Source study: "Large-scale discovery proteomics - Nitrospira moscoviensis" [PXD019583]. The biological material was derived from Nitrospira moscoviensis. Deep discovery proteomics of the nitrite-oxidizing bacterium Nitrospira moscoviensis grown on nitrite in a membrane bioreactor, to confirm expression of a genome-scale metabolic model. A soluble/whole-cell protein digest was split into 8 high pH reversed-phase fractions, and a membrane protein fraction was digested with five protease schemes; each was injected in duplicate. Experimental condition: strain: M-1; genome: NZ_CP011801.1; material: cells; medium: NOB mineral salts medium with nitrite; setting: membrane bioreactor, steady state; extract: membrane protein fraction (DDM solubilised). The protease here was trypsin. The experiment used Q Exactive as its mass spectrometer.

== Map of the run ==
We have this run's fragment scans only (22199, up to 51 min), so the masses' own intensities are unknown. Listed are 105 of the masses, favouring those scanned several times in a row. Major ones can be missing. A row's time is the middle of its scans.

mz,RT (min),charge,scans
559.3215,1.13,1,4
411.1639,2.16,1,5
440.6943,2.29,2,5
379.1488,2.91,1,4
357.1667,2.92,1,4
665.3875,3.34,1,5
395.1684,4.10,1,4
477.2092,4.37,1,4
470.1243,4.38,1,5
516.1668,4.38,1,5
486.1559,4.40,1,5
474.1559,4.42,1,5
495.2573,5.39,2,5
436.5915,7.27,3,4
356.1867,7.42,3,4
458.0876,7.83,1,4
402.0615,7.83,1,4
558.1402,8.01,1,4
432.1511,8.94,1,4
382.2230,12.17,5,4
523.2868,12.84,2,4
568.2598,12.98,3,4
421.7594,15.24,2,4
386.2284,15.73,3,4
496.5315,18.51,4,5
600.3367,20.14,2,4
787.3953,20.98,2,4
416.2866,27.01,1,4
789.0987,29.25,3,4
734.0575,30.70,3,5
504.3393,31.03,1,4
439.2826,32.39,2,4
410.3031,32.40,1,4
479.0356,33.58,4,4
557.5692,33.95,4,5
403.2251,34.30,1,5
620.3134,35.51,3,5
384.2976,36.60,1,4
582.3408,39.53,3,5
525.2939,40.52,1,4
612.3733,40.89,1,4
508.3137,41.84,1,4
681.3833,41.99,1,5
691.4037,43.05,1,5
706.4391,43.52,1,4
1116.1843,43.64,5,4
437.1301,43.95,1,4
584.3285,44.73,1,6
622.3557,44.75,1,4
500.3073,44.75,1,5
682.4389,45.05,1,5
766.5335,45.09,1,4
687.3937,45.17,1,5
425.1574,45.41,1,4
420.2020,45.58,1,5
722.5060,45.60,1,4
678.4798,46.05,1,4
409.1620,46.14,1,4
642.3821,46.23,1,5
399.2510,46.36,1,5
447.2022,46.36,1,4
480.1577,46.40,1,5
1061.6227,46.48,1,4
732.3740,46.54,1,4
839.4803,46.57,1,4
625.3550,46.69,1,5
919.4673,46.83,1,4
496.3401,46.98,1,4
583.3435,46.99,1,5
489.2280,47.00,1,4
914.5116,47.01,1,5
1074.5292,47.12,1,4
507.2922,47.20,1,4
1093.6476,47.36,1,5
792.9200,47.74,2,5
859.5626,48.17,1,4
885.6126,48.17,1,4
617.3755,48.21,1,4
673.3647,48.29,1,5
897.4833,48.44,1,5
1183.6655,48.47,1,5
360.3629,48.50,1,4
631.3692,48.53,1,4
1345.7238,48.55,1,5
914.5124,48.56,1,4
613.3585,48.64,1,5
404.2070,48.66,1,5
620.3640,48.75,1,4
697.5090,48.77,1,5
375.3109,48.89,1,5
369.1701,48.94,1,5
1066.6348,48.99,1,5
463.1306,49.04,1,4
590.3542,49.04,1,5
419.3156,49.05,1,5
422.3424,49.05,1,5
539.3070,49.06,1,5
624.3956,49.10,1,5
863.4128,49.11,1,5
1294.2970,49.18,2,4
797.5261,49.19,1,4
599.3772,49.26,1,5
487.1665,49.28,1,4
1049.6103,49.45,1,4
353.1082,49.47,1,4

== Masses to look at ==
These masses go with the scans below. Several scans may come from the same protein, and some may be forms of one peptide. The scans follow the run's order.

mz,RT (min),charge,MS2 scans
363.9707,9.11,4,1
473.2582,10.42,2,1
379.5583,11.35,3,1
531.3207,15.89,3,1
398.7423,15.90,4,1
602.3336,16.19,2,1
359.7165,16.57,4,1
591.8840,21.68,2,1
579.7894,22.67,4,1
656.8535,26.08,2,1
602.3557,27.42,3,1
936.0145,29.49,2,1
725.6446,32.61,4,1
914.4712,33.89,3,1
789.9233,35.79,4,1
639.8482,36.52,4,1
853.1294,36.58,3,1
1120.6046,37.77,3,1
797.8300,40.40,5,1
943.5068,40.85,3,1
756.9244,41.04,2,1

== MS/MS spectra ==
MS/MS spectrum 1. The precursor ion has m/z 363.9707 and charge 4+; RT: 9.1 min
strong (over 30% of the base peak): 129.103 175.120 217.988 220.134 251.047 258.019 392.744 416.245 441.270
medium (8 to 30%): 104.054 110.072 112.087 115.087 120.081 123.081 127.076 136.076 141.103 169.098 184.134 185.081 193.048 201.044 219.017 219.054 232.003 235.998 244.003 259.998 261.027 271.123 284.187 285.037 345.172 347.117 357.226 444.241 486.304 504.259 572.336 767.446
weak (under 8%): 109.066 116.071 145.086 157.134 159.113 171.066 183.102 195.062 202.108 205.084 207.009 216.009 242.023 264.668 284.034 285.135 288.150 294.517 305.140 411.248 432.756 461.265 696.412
Call: MRGVKPAARPLTR (confidence 99%)
Source protein: HTH tetR-type domain-containing protein (NITMOv2_3878, A0A0K2GH27)
Labelled peaks:
- y1, 175.120
- y4, 486.304
- y6^2, 357.226
- y7^2, 392.744
- y8^2, 441.270
- y8^3, 294.517
- b2, 288.150
- b3, 345.172
- b4, 444.241
- b5, 572.336
- y6-NH3, 696.412
- y8-NH3^2, 432.756
- b2-NH3, 271.123
- a4, 416.245
- immonium M, 104.054
- immonium R-NH3, 112.087

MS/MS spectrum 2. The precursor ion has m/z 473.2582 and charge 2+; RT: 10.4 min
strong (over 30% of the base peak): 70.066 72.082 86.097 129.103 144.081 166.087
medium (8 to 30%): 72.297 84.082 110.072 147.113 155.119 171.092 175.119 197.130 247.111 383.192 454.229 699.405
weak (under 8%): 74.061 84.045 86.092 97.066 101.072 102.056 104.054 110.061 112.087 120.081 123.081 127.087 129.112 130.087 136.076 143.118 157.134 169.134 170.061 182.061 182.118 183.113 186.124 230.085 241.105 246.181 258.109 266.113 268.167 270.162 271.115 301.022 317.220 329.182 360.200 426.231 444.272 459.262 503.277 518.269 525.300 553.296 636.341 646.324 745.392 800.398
Call: VM[Oxidation]PVADAVK (confidence 99%)
Source protein: Ketol-acid reductoisomerase (NADP(+)) (ilvC, A0A0K2G8M2)
Labelled peaks:
- y1, 147.113
- y2, 246.181
- y3, 317.220
- y5, 503.277
- y7, 699.405
- b2, 247.111
- y1-H2O, 129.103
- y1-NH3, 130.087
- b2-CH4SO, 183.113
- ADA internal, 258.109
- PVA internal, 268.167
- PVAD internal, 383.192
- PVADA internal, 454.229
- PVADAV internal, 553.296
- immonium P, 70.066
- immonium V, 72.082
- immonium K-NH3, 84.082
- immonium M, 104.054

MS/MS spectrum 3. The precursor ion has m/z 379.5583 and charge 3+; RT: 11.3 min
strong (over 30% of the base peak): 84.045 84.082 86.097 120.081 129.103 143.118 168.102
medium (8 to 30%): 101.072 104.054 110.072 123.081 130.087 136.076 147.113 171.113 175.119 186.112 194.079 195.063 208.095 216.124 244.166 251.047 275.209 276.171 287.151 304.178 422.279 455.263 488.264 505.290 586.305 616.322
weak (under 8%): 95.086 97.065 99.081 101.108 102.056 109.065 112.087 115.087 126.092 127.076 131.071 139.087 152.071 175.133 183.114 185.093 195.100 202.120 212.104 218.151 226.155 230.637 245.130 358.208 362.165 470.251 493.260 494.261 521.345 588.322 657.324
Call: FRPSQVFKK (confidence 99%)
Source protein: Integration host factor subunit alpha (ihfA, A0A0K2GJN3)
Labelled peaks:
- y1, 147.113
- y2, 275.209
- y3, 422.279
- y4, 521.345
- b2, 304.178
- b4, 488.264
- b5, 616.322
- y1-H2O, 129.103
- y1-NH3, 130.087
- b2-NH3, 287.151
- b4-H2O, 470.251
- immonium Q-NH3, 84.045
- immonium K-NH3, 84.082
- immonium Q, 101.072
- immonium K, 101.108
- immonium R-NH3, 112.087
- immonium F, 120.081

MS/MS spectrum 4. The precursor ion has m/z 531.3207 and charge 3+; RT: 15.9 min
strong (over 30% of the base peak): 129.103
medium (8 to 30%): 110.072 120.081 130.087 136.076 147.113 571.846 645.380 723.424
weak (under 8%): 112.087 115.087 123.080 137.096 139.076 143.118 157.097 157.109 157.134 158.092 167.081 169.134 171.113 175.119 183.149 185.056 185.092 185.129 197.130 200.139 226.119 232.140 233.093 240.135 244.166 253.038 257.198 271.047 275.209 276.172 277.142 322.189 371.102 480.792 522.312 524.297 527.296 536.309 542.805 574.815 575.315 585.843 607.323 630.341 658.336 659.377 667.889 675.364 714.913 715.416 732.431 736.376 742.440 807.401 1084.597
Call: RVVTFRPSQVFKK (confidence 90%)
Source protein: Integration host factor subunit alpha (ihfA, A0A0K2GJN3)
Labelled peaks:
- y1, 147.113
- y2, 275.209
- b9^2, 536.309
- b10^2, 585.843
- b11^2, 659.377
- b12^2, 723.424
- y1-H2O, 129.103
- y1-NH3, 130.087
- y2-H2O, 257.198
- b6-NH3, 742.440
- b12-NH3^2, 714.913
- immonium R-NH3, 112.087
- immonium F, 120.081
- b12-NH3^2 isotope, 715.416

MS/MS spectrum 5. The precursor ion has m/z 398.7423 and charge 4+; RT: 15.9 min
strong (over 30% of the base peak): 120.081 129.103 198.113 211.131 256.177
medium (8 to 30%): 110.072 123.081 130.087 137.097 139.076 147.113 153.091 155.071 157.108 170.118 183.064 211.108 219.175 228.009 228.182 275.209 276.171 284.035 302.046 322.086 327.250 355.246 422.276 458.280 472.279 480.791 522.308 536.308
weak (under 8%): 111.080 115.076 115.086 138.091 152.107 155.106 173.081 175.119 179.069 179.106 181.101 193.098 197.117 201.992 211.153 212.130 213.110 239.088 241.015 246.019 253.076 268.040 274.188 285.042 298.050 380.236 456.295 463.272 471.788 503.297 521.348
Same neutral mass as scan 4, in a different charge state and at about the same time. The peaks in common include that scan's b9^2, y1 and y2.
Call: RVVTFRPSQVFKK (confidence 99%)
Source protein: Integration host factor subunit alpha (ihfA, A0A0K2GJN3)
Labelled peaks:
- y1, 147.113
- y2, 275.209
- y3, 422.276
- y4, 521.348
- b2, 256.177
- b3, 355.246
- b4, 456.295
- b6^2, 380.236
- b8^2, 472.279
- b9^2, 536.308
- y1-H2O, 129.103
- y1-NH3, 130.087
- b8-H2O^2, 463.272
- a2, 228.182
- a3, 327.250
- QVFK internal, 503.297
- immonium F, 120.081

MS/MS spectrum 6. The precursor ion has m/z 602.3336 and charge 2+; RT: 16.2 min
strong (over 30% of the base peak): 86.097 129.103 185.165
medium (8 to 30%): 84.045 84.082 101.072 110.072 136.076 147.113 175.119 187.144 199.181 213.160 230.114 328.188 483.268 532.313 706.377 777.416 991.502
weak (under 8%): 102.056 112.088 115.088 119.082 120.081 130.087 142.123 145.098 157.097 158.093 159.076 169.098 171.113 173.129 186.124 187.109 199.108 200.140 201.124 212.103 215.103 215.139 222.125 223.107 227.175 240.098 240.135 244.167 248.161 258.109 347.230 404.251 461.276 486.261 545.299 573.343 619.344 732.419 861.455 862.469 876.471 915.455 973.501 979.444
Call: VIDVASGSAGSIK (confidence 99%)
Source protein: Putative Molybdate ABC transporter, periplasmic binding protein (NITMOv2_1526, A0A0K2GAG1)
Labelled peaks:
- y1, 147.113
- y3, 347.230
- y4, 404.251
- y7, 619.344
- y8, 706.377
- y9, 777.416
- y11, 991.502
- b2, 213.160
- b3, 328.188
- y1-H2O, 129.103
- y1-NH3, 130.087
- y6-NH3, 545.299
- y11-H2O, 973.501
- a2, 185.165
- immonium K-NH3, 84.082
- immonium L/I, 86.097

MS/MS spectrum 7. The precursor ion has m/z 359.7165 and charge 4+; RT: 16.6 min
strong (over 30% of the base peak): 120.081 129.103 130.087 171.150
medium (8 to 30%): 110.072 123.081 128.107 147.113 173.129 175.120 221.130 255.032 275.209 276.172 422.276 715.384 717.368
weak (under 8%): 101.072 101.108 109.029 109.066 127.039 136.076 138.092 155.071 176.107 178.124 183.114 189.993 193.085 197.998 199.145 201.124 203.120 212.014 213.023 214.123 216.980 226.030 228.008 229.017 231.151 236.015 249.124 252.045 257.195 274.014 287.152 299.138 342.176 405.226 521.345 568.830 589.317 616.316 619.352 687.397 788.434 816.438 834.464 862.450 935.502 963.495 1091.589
Relative to scan 5, the neutral mass is about 156.10 Da lighter. Recurring here: scan 5's y1, y2, y3 and y4. Shifted by that mass: scan 5's b3 to 199.145 (b2 here).
Call: VVTFRPSQVFKK (confidence 99%)
Source protein: Integration host factor subunit alpha (ihfA, A0A0K2GJN3)
Labelled peaks:
- y1, 147.113
- y2, 275.209
- y3, 422.276
- y4, 521.345
- y9^2, 568.830
- y10^2, 619.352
- b2, 199.145
- y1-H2O, 129.103
- y1-NH3, 130.087
- y2-H2O, 257.195
- a2, 171.150
- TFR internal, 405.226
- immonium Q, 101.072
- immonium K, 101.108
- immonium F, 120.081

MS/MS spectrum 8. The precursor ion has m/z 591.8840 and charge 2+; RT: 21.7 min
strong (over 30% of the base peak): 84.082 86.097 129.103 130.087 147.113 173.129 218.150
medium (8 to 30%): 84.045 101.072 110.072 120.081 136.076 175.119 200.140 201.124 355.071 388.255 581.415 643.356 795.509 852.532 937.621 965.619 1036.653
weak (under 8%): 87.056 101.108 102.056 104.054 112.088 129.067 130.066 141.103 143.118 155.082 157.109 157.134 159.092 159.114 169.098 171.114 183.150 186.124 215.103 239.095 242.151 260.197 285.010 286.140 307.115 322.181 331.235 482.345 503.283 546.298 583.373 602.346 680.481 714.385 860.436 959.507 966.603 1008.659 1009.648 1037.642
Call: RLVLVVDGLAK (confidence 99%)
Source protein: Glycine--tRNA ligase beta subunit (glyS, A0A0K2GG37)
Labelled peaks:
- y1, 147.113
- y2, 218.150
- y3, 331.235
- y4, 388.255
- y5, 503.283
- y6, 602.346
- b4, 482.345
- b5, 581.415
- b6, 680.481
- b7, 795.509
- b8, 852.532
- b9, 965.619
- b10, 1036.653
- y1-H2O, 129.103
- y1-NH3, 130.087
- y2-H2O, 200.140
- y2-NH3, 201.124
- a9, 937.621
- a10, 1008.659
- precursor-NH3^2, 583.373
- GL-CO internal, 143.118
- GL internal, 171.114
- VD internal, 215.103
- GLA internal, 242.151
- DGL internal, 286.140
- immonium K-NH3, 84.082
- immonium L/I, 86.097
- immonium K, 101.108
- immonium R-NH3, 112.088

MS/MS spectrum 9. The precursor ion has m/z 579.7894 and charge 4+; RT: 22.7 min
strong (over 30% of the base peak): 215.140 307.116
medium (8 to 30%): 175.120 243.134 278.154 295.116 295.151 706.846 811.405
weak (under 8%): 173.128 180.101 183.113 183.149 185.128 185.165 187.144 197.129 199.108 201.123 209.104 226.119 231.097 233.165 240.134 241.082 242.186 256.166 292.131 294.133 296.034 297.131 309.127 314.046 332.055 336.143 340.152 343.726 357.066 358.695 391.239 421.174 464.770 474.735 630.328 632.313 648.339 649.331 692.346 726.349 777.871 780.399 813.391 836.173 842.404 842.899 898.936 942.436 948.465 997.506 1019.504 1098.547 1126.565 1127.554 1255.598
Call: LEESQSRPEGALAHYQELMK (confidence 90%)
Source protein: Uncharacterized protein (NITMOv2_3779, A0A0K2GGT6)
Labelled peaks:
- y2, 278.154
- y3, 391.239
- y5, 648.339
- y6, 811.405
- y7, 948.465
- y7^2, 474.735
- y8, 1019.504
- b2, 243.134
- b12^2, 649.331
- b16^2, 898.936
- y5-H2O, 630.328
- a2, 215.140
- ALA internal, 256.166
- YQE internal, 421.174

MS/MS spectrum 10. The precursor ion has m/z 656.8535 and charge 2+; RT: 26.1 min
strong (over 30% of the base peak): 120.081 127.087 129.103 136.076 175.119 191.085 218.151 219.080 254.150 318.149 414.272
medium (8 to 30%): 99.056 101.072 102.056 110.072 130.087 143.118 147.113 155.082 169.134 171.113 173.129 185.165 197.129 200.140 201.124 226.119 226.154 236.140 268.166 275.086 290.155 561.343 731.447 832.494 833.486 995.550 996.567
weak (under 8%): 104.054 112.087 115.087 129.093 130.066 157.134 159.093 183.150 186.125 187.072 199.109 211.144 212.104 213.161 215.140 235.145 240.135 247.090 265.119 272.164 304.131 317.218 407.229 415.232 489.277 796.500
Call: M[Oxidation]AVYTGIFPVAK (confidence 99%)
Source protein: Putative Peptidase M48, Ste24p (NITMOv2_0851, A0A0K2G8I6)
Labelled peaks:
- y1, 147.113
- y2, 218.151
- y3, 317.218
- y4, 414.272
- y5, 561.343
- y7, 731.447
- y8, 832.494
- y9, 995.550
- b2, 219.080
- b3, 318.149
- y1-H2O, 129.103
- y1-NH3, 130.087
- y2-H2O, 200.140
- y2-NH3, 201.124
- y9-H2O^2, 489.277
- b2-CH4SO, 155.082
- b3-CH4SO, 254.150
- a2, 191.085
- a3, 290.155
- AV-CO internal, 143.118
- PV-CO internal, 169.134
- AV internal, 171.113
- PV internal, 197.129
- YT internal, 265.119
- PVA internal, 268.166
- GIFP internal, 415.232
- immonium M, 104.054
- immonium F, 120.081
- immonium Y, 136.076

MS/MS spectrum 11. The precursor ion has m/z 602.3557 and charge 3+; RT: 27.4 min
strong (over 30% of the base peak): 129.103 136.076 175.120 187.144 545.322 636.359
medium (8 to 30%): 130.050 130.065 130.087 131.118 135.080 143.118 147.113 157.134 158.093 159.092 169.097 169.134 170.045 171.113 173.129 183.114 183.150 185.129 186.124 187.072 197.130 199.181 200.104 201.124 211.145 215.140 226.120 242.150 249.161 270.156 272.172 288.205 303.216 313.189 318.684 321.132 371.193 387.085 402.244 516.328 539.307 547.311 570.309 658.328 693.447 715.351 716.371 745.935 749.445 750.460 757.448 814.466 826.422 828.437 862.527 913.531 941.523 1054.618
Call: ARFPADGLLLLPHGVAR picked at isotope +2 (confidence 99%)
Source protein: Transmembrane protein (NITMOv2_0427, A0A0K2G7D0)
Labelled peaks:
- y1, 175.120
- y4, 402.244
- y5, 539.307
- y5^2, 270.156
- y6, 636.359
- y6^2, 318.684
- y7, 749.445
- y8, 862.527
- b6, 658.328
- b7, 715.351
- b8, 828.437
- b9, 941.523
- b10, 1054.618
- y1-NH3, 158.093
- a9, 913.531

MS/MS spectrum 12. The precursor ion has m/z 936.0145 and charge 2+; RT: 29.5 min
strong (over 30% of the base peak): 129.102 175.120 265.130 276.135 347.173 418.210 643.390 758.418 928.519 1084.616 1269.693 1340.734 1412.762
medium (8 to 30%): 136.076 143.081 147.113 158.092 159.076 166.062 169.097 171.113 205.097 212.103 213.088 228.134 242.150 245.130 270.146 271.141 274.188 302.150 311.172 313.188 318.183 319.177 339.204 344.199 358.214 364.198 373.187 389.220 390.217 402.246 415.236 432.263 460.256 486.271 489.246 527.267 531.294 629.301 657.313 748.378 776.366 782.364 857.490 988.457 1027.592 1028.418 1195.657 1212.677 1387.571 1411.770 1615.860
Call: AAIGFAAGQGVAVDQLQVR (confidence 99%)
Source protein: Glycine--tRNA ligase beta subunit (glyS, A0A0K2GG37)
Labelled peaks:
- y1, 175.120
- y2, 274.188
- y3, 402.246
- y5, 643.390
- y6, 758.418
- y7, 857.490
- y8, 928.519
- y9, 1027.592
- y10, 1084.616
- y11, 1212.677
- y12, 1269.693
- y13, 1340.734
- y14, 1411.770
- y16, 1615.860
- b2, 143.081
- b4, 313.188
- b5, 460.256
- b6, 531.294
- y1-NH3, 158.092
- a5, 432.263
- IG internal, 171.113
- GF internal, 205.097
- QV internal, 228.134
- QL internal, 242.150
- GFA internal, 276.135
- IGF internal, 318.183
- GFAA internal, 347.173
- AIGF internal, 389.220
- y14 isotope, 1412.762

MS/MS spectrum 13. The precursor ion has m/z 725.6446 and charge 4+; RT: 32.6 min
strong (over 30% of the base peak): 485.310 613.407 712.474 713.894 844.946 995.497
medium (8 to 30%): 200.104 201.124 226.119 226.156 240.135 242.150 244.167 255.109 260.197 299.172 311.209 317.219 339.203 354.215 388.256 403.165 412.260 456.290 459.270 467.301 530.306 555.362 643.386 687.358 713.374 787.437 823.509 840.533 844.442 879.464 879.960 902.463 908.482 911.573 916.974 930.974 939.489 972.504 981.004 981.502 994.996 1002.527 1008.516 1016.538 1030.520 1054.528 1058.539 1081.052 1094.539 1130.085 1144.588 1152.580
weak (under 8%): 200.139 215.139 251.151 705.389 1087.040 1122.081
Call: no reliable match

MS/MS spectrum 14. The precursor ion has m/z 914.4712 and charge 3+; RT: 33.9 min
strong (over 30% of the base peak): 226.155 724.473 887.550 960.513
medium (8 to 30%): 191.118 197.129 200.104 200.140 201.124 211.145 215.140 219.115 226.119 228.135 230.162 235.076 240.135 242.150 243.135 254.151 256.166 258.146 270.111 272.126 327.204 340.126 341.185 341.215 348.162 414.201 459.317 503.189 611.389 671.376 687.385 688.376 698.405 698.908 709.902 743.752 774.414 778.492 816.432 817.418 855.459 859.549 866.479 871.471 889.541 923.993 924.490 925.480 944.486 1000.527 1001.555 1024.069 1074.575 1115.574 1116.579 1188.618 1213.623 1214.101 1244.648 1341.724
Call: AIAESLAQAGADVAVADLDPGRSSETVK (confidence 60%)
Source protein: 3-oxoacyl-[acyl-carrier-protein] reductase (fabG, A0A0K2G836), if the peptide is right
Labelled peaks:
- y9, 960.513
- y11, 1188.618
- b3, 256.166
- b9, 855.459

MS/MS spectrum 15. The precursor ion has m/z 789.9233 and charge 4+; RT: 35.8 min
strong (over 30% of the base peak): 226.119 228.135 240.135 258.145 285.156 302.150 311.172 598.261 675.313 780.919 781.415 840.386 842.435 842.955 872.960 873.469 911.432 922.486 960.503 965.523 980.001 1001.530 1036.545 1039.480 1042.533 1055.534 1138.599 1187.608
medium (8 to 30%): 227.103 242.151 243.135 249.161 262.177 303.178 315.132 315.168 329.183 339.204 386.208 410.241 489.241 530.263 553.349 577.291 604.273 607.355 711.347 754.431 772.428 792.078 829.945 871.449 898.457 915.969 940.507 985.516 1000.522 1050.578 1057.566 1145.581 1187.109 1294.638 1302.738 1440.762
Call: NITVNAVAPGFIDTAMTHGLSAEVKETLQK picked at isotope +1 (confidence 85%)
Source protein: 3-oxoacyl-[acyl-carrier-protein] reductase (fabG, A0A0K2G836)
Labelled peaks:
- y12, 1302.738
- y17^2, 922.486
- y18^2, 980.001
- y19^2, 1036.545
- y21^2, 1138.599
- y22^2, 1187.109
- b2, 228.135
- b3, 329.183
- y2-NH3, 258.145
- b3-H2O, 311.172
- b4-H2O, 410.241
- APG internal, 226.119
- AVA internal, 242.151
- VNA internal, 285.156
- PGF internal, 302.150
- TVN internal, 315.168
- AVAP internal, 339.204
- TVNA internal, 386.208
- PGFID internal, 530.263
- y22^2 isotope, 1187.608

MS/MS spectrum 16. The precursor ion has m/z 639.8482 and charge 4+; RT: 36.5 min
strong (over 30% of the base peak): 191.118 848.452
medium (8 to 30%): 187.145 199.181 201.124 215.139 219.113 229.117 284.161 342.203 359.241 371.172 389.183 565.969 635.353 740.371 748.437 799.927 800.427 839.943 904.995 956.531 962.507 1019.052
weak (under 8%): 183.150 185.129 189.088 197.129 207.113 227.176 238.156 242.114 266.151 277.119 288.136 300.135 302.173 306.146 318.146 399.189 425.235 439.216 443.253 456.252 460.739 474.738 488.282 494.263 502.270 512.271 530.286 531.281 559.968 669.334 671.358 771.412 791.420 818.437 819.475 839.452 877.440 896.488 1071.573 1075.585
Call: AFSTILDIPGSLNRDHALFELAR (confidence 99%)
Source protein: Uncharacterized protein (NITMOv2_3779, A0A0K2GGT6)
Labelled peaks:
- y3, 359.241
- y4, 488.282
- y5, 635.353
- y6, 748.437
- y7, 819.475
- y8, 956.531
- y11^2, 671.358
- y13^2, 771.412
- y14^2, 799.927
- y15^2, 848.452
- y15^3, 565.969
- y16^2, 904.995
- y17^2, 962.507
- y18^2, 1019.052
- y19^2, 1075.585
- b2, 219.113
- b3, 306.146
- y14-NH3^2, 791.420
- y15-H2O^2, 839.452
- y15-NH3^2, 839.943
- y16-NH3^2, 896.488
- b3-H2O, 288.136
- b4-H2O, 389.183
- b5-H2O, 502.270
- a2, 191.118
- AL internal, 185.129
- TI-CO internal, 187.145
- ST internal, 189.088
- TI-H2O internal, 197.129
- IL-CO internal, 199.181
- SL internal, 201.124
- TI internal, 215.139
- IL internal, 227.176
- LD internal, 229.117
- PGS internal, 242.114
- FE internal, 277.119
- STI-H2O internal, 284.161
- STI internal, 302.173
- ILD internal, 342.203
- TILD internal, 443.253
- y14^2 isotope, 800.427

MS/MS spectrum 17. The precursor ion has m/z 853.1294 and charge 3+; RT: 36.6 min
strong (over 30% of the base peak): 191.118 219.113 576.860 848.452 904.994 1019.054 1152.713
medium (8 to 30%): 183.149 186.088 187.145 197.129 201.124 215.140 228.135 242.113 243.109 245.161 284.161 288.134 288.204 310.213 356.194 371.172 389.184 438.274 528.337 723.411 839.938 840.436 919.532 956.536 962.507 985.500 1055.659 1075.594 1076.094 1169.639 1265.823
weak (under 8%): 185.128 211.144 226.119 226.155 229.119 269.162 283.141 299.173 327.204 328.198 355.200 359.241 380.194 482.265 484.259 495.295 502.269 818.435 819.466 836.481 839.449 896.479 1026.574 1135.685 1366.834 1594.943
Call: AFSTILDIPGSLNRDHALFELAR picked at isotope +1 (confidence 90%)
Source protein: Uncharacterized protein (NITMOv2_3779, A0A0K2GGT6)
Labelled peaks:
- y3, 359.241
- y7, 819.466
- y8, 956.536
- y15^2, 848.452
- y16^2, 904.994
- y17^2, 962.507
- y18^2, 1019.054
- y19^2, 1075.594
- y21^2, 1169.639
- b2, 219.113
- y15-H2O^2, 839.449
- y15-NH3^2, 839.938
- y16-NH3^2, 896.479
- b3-H2O, 288.134
- b4-H2O, 389.184
- b5-H2O, 502.269
- a2, 191.118
- PGS internal, 242.113
- IPGS internal, 355.200
- y15-NH3^2 isotope, 840.436
- y19^2 isotope, 1076.094

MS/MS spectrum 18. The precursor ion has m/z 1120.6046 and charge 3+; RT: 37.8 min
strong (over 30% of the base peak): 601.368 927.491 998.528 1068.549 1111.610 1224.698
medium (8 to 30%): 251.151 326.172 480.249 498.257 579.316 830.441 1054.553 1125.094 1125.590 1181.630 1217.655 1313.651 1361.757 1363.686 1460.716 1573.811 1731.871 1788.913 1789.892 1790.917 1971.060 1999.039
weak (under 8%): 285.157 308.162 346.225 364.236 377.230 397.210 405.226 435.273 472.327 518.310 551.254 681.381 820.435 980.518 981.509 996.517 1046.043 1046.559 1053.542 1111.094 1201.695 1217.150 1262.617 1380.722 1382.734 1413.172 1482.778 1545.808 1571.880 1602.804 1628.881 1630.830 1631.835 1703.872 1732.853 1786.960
Call: [Gln->pyro-Glu]-QTIATVENRGPYFIGTGPIHLIAPGGDELIAR (confidence 99%)
Source protein: Putative Molybdate ABC transporter, periplasmic binding protein (NITMOv2_1526, A0A0K2GAG1)
Labelled peaks:
- y4, 472.327
- y5, 601.368
- y8, 830.441
- y9, 927.491
- y10, 998.528
- y11, 1111.610
- y12, 1224.698
- y13, 1361.757
- y13^2, 681.381
- y15, 1571.880
- y18, 1786.960
- b3, 326.172
- b4, 397.210
- b5, 498.257
- b9, 996.517
- b10, 1053.542
- b12, 1313.651
- b13, 1460.716
- b14, 1573.811
- b15, 1630.830
- b16, 1731.871
- b17, 1788.913
- b19, 1999.039
- b20^2, 1068.549
- b21^2, 1125.094
- b22^2, 1181.630
- b23^2, 1217.150
- y10-H2O, 980.518
- y10-NH3, 981.509
- b3-H2O, 308.162
- b5-H2O, 480.249
- b6-H2O, 579.316
- a14, 1545.808
- a16, 1703.872
- IH internal, 251.151
- IHL internal, 364.236
- GPIH internal, 405.226
- HLIA internal, 435.273
- b21^2 isotope, 1125.590
- b23^2 isotope, 1217.655
- b15 isotope, 1631.835

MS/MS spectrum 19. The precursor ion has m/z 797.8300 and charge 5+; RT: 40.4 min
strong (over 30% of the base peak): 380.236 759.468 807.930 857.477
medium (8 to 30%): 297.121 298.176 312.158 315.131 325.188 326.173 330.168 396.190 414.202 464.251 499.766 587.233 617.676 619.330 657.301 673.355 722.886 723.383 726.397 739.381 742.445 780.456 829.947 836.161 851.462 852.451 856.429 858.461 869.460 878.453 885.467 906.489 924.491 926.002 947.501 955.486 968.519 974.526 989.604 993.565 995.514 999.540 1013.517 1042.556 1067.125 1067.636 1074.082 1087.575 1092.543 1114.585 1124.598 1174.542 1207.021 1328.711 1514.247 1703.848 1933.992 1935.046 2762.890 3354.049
Call: TVEGQVLSLADRLDSLAAFFHVGIVPTGSEDPFALRR picked at isotope +1 (confidence 85%)
Source protein: Glycine--tRNA ligase beta subunit (glyS, A0A0K2GG37)
Labelled peaks:
- y6, 759.468
- y6^2, 380.236
- y12^2, 673.355
- y13^2, 722.886
- y15^2, 807.930
- y16^2, 857.477
- y17^2, 926.002
- y17^3, 617.676
- y18^2, 999.540
- y20^3, 739.381
- b3, 330.168
- y6-NH3, 742.445
- b3-H2O, 312.158
- precursor^3, 1328.711
- EGQ-H2O internal, 297.121
- VPT internal, 298.176
- EGQ internal, 315.131
- VEGQ internal, 414.202
- PTGSED internal, 587.233
- y13^2 isotope, 723.383

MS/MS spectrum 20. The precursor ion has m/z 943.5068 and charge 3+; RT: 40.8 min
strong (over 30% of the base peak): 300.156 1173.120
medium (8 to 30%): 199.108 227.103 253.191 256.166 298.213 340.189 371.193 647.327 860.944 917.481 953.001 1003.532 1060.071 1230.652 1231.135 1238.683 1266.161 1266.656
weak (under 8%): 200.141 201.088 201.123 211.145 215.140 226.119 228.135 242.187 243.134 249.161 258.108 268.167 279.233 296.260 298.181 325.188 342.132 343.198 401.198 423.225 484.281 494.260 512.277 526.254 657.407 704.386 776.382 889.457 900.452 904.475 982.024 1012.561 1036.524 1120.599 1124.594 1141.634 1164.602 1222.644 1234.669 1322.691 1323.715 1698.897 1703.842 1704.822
Call: IAIADPELTALGQETIRFLEAASWGR (confidence 99%)
Source protein: Putative Molybdate ABC transporter, periplasmic binding protein (NITMOv2_1526, A0A0K2GAG1)
Labelled peaks:
- y6, 647.327
- y7, 776.382
- y8, 889.457
- y9, 1036.524
- y15^2, 860.944
- y16^2, 917.481
- y17^2, 953.001
- y18^2, 1003.532
- y19^2, 1060.071
- y20^2, 1124.594
- y21^2, 1173.120
- y22^2, 1230.652
- y23^2, 1266.161
- y24^2, 1322.691
- b3, 298.213
- b5, 484.281
- y3-NH3, 401.198
- y15-NH3, 1703.842
- y21-NH3^2, 1164.602
- PE-CO internal, 199.108
- EA internal, 201.088
- LT internal, 215.140
- PE internal, 227.103
- EL internal, 243.134
- AIA internal, 256.166
- QE internal, 258.108
- IAD internal, 300.156
- PEL internal, 340.189
- DPE internal, 342.132
- TALG internal, 343.198
- AIAD internal, 371.193
- PELTA internal, 512.277
- y23^2 isotope, 1266.656

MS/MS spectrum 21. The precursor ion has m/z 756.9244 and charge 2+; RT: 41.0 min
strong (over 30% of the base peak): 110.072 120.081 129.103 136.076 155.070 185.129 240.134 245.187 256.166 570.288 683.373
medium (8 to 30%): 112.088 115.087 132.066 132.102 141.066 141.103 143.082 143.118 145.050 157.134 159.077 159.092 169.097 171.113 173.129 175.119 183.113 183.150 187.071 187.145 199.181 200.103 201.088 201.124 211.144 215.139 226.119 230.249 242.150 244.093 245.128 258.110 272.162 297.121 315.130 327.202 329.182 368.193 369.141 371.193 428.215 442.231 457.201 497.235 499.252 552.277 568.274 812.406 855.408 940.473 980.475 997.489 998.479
Call: AAIADQIEQGLSALI (confidence 90%)
Source protein: HTH tetR-type domain-containing protein (NITMOv2_3878, A0A0K2GH27)
Labelled peaks:
- y1, 132.102
- y2, 245.187
- b2, 143.082
- b3, 256.166
- b4, 327.202
- b5, 442.231
- b6, 570.288
- b7, 683.373
- b9, 940.473
- b10, 997.489
- b6-H2O, 552.277
- b10-NH3, 980.475
- a2, 115.087
- LSA internal, 272.162
- ADQ internal, 315.130
- GLSA internal, 329.182
- QIE internal, 371.193
- IADQ internal, 428.215
- QIEQ internal, 499.252

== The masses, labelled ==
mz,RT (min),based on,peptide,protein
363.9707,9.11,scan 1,MRGVKPAARPLTR,HTH tetR-type domain-containing protein (A0A0K2GH27)
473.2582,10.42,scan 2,VM[Oxidation]PVADAVK,ilvC
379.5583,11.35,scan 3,FRPSQVFKK,ihfA
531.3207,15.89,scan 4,RVVTFRPSQVFKK,ihfA
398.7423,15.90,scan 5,RVVTFRPSQVFKK,ihfA
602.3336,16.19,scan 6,VIDVASGSAGSIK,"Putative Molybdate ABC transporter, periplasmic binding protein (A0A0K2GAG1)"
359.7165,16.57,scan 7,VVTFRPSQVFKK,ihfA
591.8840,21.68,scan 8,RLVLVVDGLAK,glyS
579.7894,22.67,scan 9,LEESQSRPEGALAHYQELMK,Uncharacterized protein (A0A0K2GGT6)
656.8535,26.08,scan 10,M[Oxidation]AVYTGIFPVAK,"Putative Peptidase M48, Ste24p (A0A0K2G8I6)"
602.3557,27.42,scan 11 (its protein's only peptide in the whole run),ARFPADGLLLLPHGVAR picked at isotope +2,Transmembrane protein (A0A0K2G7D0) (rests on one peptide)
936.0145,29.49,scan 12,AAIGFAAGQGVAVDQLQVR,glyS
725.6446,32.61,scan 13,unknown,-
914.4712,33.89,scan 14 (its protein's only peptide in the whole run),AIAESLAQAGADVAVADLDPGRSSETVK (uncertain),"fabG, if the peptide is right (rests on one peptide)"
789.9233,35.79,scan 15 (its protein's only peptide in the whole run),NITVNAVAPGFIDTAMTHGLSAEVKETLQK picked at isotope +1,fabG (rests on one peptide)
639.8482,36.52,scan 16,AFSTILDIPGSLNRDHALFELAR,Uncharacterized protein (A0A0K2GGT6)
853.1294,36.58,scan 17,AFSTILDIPGSLNRDHALFELAR picked at isotope +1,Uncharacterized protein (A0A0K2GGT6)
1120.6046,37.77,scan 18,[Gln->pyro-Glu]-QTIATVENRGPYFIGTGPIHLIAPGGDELIAR,"Putative Molybdate ABC transporter, periplasmic binding protein (A0A0K2GAG1)"
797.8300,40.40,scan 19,TVEGQVLSLADRLDSLAAFFHVGIVPTGSEDPFALRR picked at isotope +1,glyS
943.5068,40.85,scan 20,IAIADPELTALGQETIRFLEAASWGR,"Putative Molybdate ABC transporter, periplasmic binding protein (A0A0K2GAG1)"
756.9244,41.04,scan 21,AAIADQIEQGLSALI,HTH tetR-type domain-containing protein (A0A0K2GH27)

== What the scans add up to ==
- Scans 1 and 21: 2 peptides of HTH tetR-type domain-containing protein (NITMOv2_3878, A0A0K2GH27). These scans cover residues 1-13 and 195-209 of its 209 residues.
- Scans 3, 4, 5 and 7: 3 peptides of Integration host factor subunit alpha (ihfA, A0A0K2GJN3). These scans cover residues 75-87 of its 91 residues.
- Scans 6, 18 and 20: 3 peptides of Putative Molybdate ABC transporter, periplasmic binding protein (NITMOv2_1526, A0A0K2GAG1). These scans cover residues 87-118, 164-189 and 232-244 of its 294 residues.
- Scans 8, 12 and 19: 3 peptides of Glycine--tRNA ligase beta subunit (glyS, A0A0K2GG37). These scans cover residues 83-93, 120-138 and 481-517 of its 736 residues.
- Scans 9, 16 and 17: 2 peptides of Uncharacterized protein (NITMOv2_3779, A0A0K2GGT6). These scans cover residues 172-214 of its 256 residues.